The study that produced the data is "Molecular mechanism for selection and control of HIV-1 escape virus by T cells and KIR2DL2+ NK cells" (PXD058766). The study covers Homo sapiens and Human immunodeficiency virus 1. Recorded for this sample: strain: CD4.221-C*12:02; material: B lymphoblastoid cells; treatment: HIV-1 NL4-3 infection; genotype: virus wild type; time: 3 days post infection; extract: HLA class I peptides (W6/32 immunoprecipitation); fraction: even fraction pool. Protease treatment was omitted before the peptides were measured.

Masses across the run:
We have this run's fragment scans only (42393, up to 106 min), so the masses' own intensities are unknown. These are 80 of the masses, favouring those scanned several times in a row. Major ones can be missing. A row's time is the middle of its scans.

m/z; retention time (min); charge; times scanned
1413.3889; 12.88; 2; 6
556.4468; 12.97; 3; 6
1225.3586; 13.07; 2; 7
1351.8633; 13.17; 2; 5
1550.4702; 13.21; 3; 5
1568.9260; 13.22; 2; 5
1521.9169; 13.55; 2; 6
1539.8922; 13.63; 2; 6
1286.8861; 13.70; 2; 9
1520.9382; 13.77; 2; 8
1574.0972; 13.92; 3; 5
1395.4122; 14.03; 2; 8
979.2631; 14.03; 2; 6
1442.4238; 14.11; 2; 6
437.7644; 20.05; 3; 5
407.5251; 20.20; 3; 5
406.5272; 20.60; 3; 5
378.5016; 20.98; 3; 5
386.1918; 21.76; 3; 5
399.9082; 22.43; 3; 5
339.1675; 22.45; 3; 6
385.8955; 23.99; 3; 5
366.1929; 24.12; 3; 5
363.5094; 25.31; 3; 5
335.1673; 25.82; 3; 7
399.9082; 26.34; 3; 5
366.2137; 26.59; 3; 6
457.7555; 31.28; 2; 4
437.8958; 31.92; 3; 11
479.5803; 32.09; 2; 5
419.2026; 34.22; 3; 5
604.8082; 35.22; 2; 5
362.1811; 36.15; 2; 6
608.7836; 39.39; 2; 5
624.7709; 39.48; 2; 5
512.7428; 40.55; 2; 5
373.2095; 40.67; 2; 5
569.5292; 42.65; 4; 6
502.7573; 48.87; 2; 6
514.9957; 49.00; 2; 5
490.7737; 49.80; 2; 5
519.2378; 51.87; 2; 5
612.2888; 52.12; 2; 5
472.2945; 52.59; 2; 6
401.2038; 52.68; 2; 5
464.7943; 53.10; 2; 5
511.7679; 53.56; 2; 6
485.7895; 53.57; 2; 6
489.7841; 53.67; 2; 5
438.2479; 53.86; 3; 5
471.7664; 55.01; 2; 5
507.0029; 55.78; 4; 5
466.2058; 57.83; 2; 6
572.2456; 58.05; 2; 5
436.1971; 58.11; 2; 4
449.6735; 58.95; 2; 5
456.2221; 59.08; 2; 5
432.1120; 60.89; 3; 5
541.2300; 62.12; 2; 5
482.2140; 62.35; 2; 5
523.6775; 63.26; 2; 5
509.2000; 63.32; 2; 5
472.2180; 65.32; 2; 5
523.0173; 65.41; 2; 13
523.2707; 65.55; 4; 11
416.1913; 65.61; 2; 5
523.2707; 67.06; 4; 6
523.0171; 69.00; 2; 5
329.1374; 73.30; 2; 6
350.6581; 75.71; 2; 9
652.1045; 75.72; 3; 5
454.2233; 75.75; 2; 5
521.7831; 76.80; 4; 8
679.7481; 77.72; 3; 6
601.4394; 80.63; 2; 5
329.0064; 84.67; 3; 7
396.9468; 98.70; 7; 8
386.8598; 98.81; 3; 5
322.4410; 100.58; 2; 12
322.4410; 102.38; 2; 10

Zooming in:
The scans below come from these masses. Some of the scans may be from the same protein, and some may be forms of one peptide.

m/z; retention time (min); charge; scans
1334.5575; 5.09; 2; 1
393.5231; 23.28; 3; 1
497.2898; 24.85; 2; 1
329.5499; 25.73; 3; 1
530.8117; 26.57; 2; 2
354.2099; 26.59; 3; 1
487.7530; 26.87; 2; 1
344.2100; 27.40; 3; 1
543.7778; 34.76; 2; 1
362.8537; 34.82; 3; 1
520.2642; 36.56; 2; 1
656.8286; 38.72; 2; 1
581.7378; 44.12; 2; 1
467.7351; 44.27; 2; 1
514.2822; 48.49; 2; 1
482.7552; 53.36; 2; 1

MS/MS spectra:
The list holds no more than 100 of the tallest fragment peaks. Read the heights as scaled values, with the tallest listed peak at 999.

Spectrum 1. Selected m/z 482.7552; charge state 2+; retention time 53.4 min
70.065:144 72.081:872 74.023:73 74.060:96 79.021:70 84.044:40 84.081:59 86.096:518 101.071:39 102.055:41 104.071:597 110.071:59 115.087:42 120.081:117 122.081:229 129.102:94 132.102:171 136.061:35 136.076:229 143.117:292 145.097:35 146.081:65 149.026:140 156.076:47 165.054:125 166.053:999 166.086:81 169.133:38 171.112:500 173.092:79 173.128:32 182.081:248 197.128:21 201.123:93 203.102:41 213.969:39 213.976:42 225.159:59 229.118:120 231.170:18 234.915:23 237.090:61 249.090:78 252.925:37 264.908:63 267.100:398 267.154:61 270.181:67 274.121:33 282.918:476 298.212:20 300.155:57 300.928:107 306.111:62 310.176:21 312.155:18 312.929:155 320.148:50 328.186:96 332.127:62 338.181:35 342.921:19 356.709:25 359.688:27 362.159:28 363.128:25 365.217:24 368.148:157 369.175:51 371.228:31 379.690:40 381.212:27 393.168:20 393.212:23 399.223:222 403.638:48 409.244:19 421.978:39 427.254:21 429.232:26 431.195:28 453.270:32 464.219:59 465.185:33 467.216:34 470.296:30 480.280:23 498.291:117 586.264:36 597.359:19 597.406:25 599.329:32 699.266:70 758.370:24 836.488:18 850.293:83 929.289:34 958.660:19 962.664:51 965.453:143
Shortlist:
- VAVEVVTTM(ox) - near certain
Explained peaks:
immonium V 72.081
immonium T 74.060
immonium E-H2O 84.044
immonium E 102.055
a2 143.117
y1 166.053
b2 171.112
y2-CH4SO 203.102
y2-H2O 249.090
y2 267.100
b3 270.181
AVE internal 300.155
VEV-H2O internal 310.176
VEV internal 328.186
y3 368.148
a4 371.228
b4-H2O 381.212
b4 399.223
VEVV internal 427.254
EVVT internal 429.232
y4 467.216
a5 470.296
b5-H2O 480.280
b5 498.291
b6 597.359

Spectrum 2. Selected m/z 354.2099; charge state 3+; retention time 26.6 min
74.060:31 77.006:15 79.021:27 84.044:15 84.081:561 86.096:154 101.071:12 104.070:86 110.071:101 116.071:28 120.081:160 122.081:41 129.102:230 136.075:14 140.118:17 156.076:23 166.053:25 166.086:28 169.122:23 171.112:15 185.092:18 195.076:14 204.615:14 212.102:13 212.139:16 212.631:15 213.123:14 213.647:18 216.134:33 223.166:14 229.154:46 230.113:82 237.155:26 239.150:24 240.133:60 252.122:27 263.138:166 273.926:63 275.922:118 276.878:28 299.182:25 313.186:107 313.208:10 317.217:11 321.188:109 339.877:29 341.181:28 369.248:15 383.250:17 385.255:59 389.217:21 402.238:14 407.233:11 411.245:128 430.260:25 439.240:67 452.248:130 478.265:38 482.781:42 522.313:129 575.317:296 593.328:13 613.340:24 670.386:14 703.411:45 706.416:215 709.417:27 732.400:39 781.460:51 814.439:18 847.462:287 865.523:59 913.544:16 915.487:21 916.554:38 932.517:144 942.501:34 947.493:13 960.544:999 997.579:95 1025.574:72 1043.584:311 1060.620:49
Shortlist:
- KTQKPSKPF - near certain
Explained peaks:
immonium T 74.060
immonium Q-NH3 84.044
immonium K-NH3 84.081
immonium Q 101.071
immonium F 120.081
y1 166.086
b2-H2O 212.139
b2-NH3 213.123
y2 263.138
b3-NH3 341.181
y7-H2O++ 407.233
y4 478.265
y5 575.317
b6 670.386
y6 703.411
b7-NH3 781.460
y7-NH3 814.439
y8-NH3 915.487
y8 932.517

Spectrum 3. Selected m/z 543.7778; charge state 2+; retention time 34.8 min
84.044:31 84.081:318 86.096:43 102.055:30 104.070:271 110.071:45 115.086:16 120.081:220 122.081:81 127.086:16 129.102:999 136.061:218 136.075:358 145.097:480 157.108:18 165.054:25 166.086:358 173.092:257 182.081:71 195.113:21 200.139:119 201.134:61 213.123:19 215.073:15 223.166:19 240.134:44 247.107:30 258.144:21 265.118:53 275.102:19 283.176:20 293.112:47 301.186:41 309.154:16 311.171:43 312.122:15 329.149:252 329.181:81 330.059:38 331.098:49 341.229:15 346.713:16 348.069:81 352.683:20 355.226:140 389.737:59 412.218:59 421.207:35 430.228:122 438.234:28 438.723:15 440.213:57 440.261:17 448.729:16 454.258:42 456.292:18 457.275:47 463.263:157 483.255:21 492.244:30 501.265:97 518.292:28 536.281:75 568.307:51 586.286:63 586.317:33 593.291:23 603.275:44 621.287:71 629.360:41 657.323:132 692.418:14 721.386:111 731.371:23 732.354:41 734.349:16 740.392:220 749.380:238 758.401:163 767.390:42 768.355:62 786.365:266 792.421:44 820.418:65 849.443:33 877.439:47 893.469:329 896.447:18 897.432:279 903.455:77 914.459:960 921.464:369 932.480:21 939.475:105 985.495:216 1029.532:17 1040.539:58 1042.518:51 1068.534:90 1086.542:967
Shortlist:
- TAKEAKEYF - near certain
Explained peaks:
immonium E-H2O 84.044
immonium K-NH3 84.081
immonium E 102.055
immonium F 120.081
immonium Y 136.075
a2 145.097
y1 166.086
b2 173.092
AK internal 200.139
KE-H2O internal 240.134
KE internal 258.144
EY-CO internal 265.118
EY-H2O internal 275.102
b3-H2O 283.176
EY internal 293.112
b3 301.186
AKE-H2O internal 311.171
y2 329.149
AKE internal 329.181
b4-H2O 412.218
KEY internal 421.207
b4 430.228
y7-H2O++ 448.729
KEAK internal 457.275
b5-H2O 483.255
AKEY internal 492.244
b5 501.265
y4 586.286
b6 629.360
y5 657.323
b7-H2O 740.392
b7 758.401
y6-H2O 768.355
y6 786.365
a8 893.469
y7-H2O 896.447
y7-NH3 897.432
b8-H2O 903.455
y7 914.459
b8 921.464
y8 985.495
p 1086.542

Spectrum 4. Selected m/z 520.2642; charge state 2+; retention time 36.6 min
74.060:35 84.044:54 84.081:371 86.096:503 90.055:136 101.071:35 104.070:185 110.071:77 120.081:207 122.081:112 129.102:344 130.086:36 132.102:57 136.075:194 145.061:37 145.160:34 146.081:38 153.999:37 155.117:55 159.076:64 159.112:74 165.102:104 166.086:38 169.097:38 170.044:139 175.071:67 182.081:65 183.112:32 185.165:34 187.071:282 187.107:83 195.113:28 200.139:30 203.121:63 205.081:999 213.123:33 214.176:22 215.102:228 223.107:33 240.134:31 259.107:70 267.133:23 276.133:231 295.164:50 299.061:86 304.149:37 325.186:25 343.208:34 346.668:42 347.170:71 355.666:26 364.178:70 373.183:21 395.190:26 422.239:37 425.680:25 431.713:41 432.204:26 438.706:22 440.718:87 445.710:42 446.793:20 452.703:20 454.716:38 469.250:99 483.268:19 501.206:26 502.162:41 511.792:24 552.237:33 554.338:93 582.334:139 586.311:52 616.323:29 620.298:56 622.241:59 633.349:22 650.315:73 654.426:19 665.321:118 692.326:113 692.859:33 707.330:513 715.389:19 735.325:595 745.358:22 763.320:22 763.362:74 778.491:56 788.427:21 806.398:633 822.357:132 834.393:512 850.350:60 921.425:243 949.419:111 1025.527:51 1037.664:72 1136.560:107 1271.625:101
Shortlist:
- KAFSHSSYL - very likely
Explained peaks:
immonium K-NH3 84.081
immonium L/I 86.096
immonium H 110.071
immonium F 120.081
y1 132.102
immonium Y 136.075
b2-NH3 183.112
b2 200.139
y2 295.164
b7-H2O++ 364.178
b7++ 373.183
b8-H2O++ 445.710
b8++ 454.716
b7 745.358

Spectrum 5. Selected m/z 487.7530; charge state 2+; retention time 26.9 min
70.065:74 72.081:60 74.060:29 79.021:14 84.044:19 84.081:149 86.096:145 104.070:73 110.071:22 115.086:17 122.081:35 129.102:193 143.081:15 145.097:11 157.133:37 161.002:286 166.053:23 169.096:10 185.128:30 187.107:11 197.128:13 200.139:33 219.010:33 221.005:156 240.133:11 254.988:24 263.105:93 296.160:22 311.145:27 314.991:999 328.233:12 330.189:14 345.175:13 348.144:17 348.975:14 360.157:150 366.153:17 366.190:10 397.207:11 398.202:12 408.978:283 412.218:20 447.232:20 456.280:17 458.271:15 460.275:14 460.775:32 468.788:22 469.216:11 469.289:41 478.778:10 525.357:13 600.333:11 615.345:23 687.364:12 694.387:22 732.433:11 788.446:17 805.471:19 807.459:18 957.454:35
Shortlist:
- IAKSNTPPM(ox) - very likely
Explained peaks:
immonium P 70.065
immonium T 74.060
immonium K-NH3 84.081
immonium L/I 86.096
a2 157.133
y1 166.053
b2 185.128
y2 263.105
y3-CH4SO 296.160
y3 360.157
y4-CH4SO 397.207
b6 615.345
b7-H2O 694.387

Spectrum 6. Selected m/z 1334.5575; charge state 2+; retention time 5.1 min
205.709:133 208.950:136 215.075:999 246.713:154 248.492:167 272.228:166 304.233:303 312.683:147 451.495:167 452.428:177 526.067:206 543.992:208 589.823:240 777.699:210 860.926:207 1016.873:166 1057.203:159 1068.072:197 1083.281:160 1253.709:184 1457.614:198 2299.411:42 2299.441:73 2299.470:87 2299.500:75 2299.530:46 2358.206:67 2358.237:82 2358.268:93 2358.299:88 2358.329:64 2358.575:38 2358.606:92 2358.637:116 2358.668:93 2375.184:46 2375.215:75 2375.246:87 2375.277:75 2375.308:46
Shortlist: not identified

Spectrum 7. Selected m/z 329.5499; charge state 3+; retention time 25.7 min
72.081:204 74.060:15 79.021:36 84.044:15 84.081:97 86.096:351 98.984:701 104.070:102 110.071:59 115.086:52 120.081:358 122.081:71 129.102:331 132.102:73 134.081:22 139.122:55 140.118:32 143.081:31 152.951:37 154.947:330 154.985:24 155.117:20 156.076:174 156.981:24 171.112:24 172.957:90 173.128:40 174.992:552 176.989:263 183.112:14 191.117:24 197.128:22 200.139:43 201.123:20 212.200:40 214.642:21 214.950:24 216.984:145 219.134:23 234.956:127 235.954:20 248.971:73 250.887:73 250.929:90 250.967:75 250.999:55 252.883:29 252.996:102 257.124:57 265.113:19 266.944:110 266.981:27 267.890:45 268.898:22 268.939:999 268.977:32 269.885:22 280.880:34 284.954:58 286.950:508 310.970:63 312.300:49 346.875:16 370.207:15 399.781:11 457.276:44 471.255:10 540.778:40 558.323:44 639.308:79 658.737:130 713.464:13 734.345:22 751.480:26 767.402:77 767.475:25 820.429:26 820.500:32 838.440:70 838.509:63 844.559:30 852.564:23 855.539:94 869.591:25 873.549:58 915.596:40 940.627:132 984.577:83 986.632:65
Shortlist:
- AAKKKLQSL - very likely
Explained peaks:
immonium Q-NH3 84.044
immonium K-NH3 84.081
immonium L/I 86.096
a2 115.086
y1 132.102
b2 143.081
b4++ 200.139
y2-H2O 201.123
y2 219.134
b7-NH3 751.480
b8-NH3 838.509
y7 844.559
b8 855.539
y8 915.596
p 986.632

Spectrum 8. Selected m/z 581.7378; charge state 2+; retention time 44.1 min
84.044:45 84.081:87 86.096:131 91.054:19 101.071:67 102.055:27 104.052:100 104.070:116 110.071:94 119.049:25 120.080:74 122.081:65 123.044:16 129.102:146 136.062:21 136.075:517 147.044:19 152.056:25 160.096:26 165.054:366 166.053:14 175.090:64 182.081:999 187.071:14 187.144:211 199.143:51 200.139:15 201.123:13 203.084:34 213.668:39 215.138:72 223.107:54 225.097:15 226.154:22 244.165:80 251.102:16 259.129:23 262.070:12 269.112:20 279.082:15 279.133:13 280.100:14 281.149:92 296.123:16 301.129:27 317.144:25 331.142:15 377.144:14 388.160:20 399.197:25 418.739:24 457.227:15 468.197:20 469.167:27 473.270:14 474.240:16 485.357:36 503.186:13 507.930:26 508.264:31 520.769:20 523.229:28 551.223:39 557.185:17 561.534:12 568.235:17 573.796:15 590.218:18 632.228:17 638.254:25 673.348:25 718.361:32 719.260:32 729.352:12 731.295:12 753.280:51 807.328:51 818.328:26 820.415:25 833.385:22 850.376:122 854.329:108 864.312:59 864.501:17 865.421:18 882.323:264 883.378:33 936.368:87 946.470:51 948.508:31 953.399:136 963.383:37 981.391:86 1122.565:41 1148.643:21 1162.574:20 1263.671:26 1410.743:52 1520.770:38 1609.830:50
Shortlist:
- YSYHSDEVY - near certain
Explained peaks:
immonium E-H2O 84.044
immonium E 102.055
immonium H 110.071
immonium Y 136.075
y1 182.081
a2 223.107
b2 251.102
y2 281.149
b6++ 377.144
SYH internal 388.160
HSDE internal 469.167
YHSD internal 503.186
a4 523.229
b4 551.223
b5 638.254
y6-H2O 731.295
b6 753.280
a7 854.329
b7-H2O 864.312
b7 882.323
a8 953.399
b8-H2O 963.383
b8 981.391

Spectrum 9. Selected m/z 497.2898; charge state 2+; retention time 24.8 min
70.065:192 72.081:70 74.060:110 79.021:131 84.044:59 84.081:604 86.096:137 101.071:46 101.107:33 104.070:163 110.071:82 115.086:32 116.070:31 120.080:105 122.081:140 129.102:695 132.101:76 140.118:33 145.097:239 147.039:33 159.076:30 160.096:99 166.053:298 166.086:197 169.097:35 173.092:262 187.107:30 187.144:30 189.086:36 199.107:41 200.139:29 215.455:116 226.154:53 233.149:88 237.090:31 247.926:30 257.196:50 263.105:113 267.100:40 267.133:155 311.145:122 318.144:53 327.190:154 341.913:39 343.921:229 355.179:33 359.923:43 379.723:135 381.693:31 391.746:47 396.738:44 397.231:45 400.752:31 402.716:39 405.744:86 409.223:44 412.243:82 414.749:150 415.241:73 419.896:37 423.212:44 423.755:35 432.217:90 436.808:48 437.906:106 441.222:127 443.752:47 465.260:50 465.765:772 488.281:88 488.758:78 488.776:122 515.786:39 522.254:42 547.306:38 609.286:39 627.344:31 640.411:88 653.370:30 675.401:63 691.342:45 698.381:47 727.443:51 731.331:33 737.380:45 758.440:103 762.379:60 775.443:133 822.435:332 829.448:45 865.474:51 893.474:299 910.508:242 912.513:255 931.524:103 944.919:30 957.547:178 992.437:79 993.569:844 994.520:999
Shortlist:
- KKKSPASTF - very likely
Explained peaks:
immonium P 70.065
immonium T 74.060
immonium K-NH3 84.081
a1 101.107
immonium F 120.080
y1 166.086
b2 257.196
y2 267.133
b8-H2O++ 405.744
b8++ 414.749
p-H2O++ 488.281
p-NH3++ 488.776
y5 522.254
y6 609.286
b6 640.411
b7 727.443
y7 737.380
y8 865.474
p 993.569

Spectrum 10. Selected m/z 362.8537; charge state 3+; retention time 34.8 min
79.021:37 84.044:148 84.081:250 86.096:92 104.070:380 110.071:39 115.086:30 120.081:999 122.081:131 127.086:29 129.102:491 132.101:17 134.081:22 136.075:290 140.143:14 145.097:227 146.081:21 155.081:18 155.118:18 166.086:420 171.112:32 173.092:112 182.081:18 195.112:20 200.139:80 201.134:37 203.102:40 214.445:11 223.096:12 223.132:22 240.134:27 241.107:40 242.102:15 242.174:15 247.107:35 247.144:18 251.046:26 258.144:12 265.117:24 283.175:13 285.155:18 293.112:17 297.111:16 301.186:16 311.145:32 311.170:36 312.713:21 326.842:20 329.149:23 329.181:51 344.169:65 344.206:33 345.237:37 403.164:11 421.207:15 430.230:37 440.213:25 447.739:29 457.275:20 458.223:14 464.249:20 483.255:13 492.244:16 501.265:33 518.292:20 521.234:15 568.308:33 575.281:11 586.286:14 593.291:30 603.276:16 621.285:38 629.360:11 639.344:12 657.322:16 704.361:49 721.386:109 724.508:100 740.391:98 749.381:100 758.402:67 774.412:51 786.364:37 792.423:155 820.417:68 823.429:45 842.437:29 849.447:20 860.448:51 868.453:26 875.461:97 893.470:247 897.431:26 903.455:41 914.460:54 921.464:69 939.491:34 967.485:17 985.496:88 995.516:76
Same neutral mass as scan 3, at another charge and at about the same time. The peaks in common include that scan's b8, y1, y2, y4, y5, y6, y7 and y8.
Shortlist:
- TAKEAKEYF - near certain
Explained peaks:
immonium E-H2O 84.044
immonium K-NH3 84.081
immonium F 120.081
immonium Y 136.075
a2 145.097
b2-H2O 155.081
y1 166.086
b2 173.092
b3-H2O 283.175
b3 301.186
AKE-H2O internal 311.170
y2 329.149
AKE internal 329.181
KEY internal 421.207
b4 430.230
KEAK internal 457.275
EAKE internal 458.223
b5-H2O 483.255
AKEY internal 492.244
b5 501.265
y4 586.286
b6 629.360
y5 657.322
b7-H2O 740.391
b7 758.402
y6 786.364
a8 893.470
y7-NH3 897.431
b8-H2O 903.455
y7 914.460
b8 921.464
y8-H2O 967.485
y8 985.496

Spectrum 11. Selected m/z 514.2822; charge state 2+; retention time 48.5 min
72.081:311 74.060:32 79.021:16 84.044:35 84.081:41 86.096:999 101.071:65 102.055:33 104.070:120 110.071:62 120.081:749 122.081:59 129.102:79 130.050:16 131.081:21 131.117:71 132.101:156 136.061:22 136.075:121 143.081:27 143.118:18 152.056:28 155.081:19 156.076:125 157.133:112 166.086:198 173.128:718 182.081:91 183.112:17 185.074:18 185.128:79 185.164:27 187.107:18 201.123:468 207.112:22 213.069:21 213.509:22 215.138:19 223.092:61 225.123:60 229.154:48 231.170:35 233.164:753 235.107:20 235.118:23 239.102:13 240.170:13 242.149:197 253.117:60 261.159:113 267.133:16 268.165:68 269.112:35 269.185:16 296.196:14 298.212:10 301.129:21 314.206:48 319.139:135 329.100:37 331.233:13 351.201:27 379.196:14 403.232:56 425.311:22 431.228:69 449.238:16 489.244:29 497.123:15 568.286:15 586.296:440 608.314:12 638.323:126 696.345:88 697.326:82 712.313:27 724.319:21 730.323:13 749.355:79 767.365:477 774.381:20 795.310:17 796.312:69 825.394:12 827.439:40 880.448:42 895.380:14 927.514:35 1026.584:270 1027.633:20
Shortlist:
- TVIQPGIYH - very likely
Explained peaks:
immonium V 72.081
a1 74.060
immonium Q-NH3 84.044
immonium L/I 86.096
immonium Q 101.071
immonium H 110.071
immonium Y 136.075
PG internal 155.081
y1 156.076
a2 173.128
b2-H2O 183.112
b2 201.123
IQ internal 242.149
PGI internal 268.165
b3-H2O 296.196
y2-H2O 301.129
b3 314.206
y2 319.139
PGIY internal 431.228
y4 489.244
y5 586.296
y6-NH3 697.326
y7 827.439

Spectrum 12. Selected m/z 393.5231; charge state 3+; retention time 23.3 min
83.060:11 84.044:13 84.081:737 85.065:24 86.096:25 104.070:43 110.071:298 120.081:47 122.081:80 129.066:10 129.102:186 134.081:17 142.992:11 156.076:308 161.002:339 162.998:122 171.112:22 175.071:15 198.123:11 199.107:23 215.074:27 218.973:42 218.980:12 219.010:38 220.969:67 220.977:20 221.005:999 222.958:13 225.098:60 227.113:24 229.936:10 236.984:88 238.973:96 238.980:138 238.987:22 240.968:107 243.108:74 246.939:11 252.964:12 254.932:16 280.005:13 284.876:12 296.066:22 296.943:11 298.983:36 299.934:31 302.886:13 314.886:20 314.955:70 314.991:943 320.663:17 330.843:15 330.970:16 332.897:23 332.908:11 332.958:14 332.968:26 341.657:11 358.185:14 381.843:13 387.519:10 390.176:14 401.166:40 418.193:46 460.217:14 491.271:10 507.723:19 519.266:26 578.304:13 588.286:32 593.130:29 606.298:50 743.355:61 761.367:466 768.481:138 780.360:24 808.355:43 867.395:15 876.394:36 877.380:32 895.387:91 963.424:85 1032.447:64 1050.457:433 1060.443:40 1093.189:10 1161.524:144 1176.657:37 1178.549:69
Shortlist:
- KSSDSRQFSH - near certain
Explained peaks:
immonium Q-NH3 84.044
immonium K-NH3 84.081
immonium H 110.071
immonium F 120.081
y1 156.076
b2-H2O 198.123
b2-NH3 199.107
y2-H2O 225.098
y2 243.108
p-H2O+++ 387.519
y3 390.176
b4-NH3 401.166
b4 418.193
b8-NH3++ 460.217
SRQF internal 519.266
y6-H2O 743.355
y6 761.367
y7 876.394
y8 963.424
y9-H2O 1032.447
y9 1050.457
p 1178.549

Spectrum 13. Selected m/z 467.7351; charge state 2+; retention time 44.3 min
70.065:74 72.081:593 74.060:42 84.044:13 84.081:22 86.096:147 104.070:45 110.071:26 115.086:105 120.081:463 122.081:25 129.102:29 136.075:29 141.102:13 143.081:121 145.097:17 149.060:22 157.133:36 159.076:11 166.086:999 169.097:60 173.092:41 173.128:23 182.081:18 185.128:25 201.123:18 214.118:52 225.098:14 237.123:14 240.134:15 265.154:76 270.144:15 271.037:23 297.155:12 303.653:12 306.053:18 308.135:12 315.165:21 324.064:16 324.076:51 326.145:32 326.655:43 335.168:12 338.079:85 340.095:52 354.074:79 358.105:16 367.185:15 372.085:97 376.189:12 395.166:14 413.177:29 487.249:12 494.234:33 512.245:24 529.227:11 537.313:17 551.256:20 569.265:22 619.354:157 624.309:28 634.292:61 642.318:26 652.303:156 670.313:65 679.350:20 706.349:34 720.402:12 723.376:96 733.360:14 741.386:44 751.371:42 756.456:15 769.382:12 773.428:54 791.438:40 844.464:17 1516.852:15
Shortlist:
- TSHSVGTVF - near certain
Explained peaks:
immonium V 72.081
a1 74.060
immonium H 110.071
immonium F 120.081
GT internal 159.076
y1 166.086
TV-CO internal 173.128
TV internal 201.123
SH internal 225.098
y2 265.154
b3-H2O 308.135
b3 326.145
b7-H2O++ 326.655
b8-H2O++ 376.189
b4-H2O 395.166
b4 413.177
b5-H2O 494.234
b5 512.245
b6-H2O 551.256
b6 569.265
a7 642.318
b7-H2O 652.303
b7 670.313
a8 741.386
b8-H2O 751.371
b8 769.382

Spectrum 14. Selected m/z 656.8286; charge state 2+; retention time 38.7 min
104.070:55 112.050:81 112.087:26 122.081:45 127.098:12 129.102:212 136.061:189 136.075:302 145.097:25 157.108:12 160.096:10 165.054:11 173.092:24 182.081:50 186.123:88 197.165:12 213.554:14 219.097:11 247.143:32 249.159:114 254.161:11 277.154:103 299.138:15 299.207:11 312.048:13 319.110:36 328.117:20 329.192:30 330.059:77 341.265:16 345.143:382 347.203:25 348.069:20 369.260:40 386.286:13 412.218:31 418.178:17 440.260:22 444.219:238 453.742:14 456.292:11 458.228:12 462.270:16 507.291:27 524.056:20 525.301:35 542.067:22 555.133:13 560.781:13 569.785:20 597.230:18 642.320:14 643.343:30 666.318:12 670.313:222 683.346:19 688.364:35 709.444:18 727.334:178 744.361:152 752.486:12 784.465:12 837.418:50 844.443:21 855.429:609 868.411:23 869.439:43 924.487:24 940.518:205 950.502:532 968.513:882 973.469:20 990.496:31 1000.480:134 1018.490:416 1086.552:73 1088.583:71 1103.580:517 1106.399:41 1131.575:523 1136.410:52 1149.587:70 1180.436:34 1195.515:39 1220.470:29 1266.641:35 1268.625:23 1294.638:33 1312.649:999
Shortlist:
- TARDPEGKIYY - near certain
Explained peaks:
immonium R-NH3 112.087
immonium Y 136.075
a2 145.097
b2 173.092
y1 182.081
GK internal 186.123
IY-CO internal 249.159
IY internal 277.154
GKI internal 299.207
b3 329.192
y2 345.143
PEGK internal 412.218
b4 444.219
y3 458.228
GKIY internal 462.270
PEGKI internal 525.301
a6 642.320
y5 643.343
b6 670.313
PEGKIY internal 688.364
b7 727.334
b8-H2O 837.418
b8 855.429
y7 869.439
a9 940.518
b9-H2O 950.502
b9 968.513
a10 1103.580
b10 1131.575
p 1312.649

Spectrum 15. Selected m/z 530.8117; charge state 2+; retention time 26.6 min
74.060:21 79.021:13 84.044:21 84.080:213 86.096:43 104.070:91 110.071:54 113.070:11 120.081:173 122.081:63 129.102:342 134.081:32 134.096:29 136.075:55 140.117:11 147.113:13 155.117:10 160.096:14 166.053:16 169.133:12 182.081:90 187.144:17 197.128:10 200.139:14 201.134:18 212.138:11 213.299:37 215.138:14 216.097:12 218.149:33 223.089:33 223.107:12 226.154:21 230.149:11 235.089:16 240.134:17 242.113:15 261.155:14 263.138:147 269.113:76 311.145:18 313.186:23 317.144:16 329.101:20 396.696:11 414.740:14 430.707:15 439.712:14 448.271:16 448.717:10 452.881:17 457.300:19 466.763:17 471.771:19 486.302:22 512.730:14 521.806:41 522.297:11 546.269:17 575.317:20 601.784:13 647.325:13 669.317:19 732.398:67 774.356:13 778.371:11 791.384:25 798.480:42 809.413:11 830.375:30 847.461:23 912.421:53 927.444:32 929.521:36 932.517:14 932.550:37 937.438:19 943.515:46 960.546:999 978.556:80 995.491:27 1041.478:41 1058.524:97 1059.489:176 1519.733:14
The same neutral mass as scan 2, at another charge and at about the same time. The peaks in common include that scan's y2, y5 and y8.
Shortlist:
- KTQKPSKPF - very likely
Explained peaks:
immonium T 74.060
immonium Q-NH3 84.044
immonium K-NH3 84.080
immonium F 120.081
b2-H2O 212.138
b2 230.149
y2 263.138
b8++ 448.271
y8++ 466.763
b4 486.302
p-H2O++ 521.806
p-NH3++ 522.297
y5 575.317
b7 798.480
y8 932.517

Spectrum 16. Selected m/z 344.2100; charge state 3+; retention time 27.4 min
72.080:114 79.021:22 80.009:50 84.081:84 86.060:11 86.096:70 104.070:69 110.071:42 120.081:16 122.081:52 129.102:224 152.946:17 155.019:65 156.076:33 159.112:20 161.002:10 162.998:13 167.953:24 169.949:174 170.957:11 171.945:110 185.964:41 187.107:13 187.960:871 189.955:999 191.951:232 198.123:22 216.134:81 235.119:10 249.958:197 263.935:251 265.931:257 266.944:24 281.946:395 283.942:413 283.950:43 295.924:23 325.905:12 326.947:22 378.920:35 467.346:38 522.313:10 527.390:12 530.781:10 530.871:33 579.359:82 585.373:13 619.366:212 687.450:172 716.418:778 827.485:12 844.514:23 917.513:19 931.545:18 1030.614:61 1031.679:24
Shortlist:
- VSKPPLRPH - near certain
Explained peaks:
immonium V 72.080
immonium K-NH3 84.081
immonium L/I 86.096
immonium H 110.071
y1 156.076
a2 159.112
b2 187.107
y2-H2O 235.119
y4 522.313
y5 619.366
y6 716.418
y7-NH3 827.485
y7 844.514
y8 931.545
p 1030.614

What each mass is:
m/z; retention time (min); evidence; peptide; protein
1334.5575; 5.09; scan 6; unlabelled; -
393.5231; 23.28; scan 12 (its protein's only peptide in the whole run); KSSDSRQFSH; DDX18 (rests on one peptide)
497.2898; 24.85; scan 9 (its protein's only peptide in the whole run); KKKSPASTF; LDB1 (rests on one peptide)
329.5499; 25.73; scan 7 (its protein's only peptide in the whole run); AAKKKLQSL; GIT2 (rests on one peptide)
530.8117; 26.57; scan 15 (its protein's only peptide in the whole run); KTQKPSKPF; ZCCHC7 (rests on one peptide)
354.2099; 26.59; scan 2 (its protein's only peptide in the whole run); KTQKPSKPF; ZCCHC7 (rests on one peptide)
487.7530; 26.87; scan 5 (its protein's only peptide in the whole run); IAKSNTPPM(ox); METTL14 (rests on one peptide)
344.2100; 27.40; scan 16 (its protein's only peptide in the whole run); VSKPPLRPH; UST (rests on one peptide)
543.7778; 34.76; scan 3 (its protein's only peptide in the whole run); TAKEAKEYF; TOP2B (rests on one peptide)
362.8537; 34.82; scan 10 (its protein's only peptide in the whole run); TAKEAKEYF; TOP2B (rests on one peptide)
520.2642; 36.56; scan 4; KAFSHSSYL; ZNF441
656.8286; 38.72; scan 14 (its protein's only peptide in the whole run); TARDPEGKIYY; SETD2 (rests on one peptide)
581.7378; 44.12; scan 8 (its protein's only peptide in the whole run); YSYHSDEVY; BRCA2 (rests on one peptide)
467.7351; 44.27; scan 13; TSHSVGTVF; PHTF2
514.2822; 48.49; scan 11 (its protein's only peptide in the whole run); TVIQPGIYH; VPS13C (rests on one peptide)
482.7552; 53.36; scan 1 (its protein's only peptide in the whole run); VAVEVVTTM(ox); UBE2O (rests on one peptide)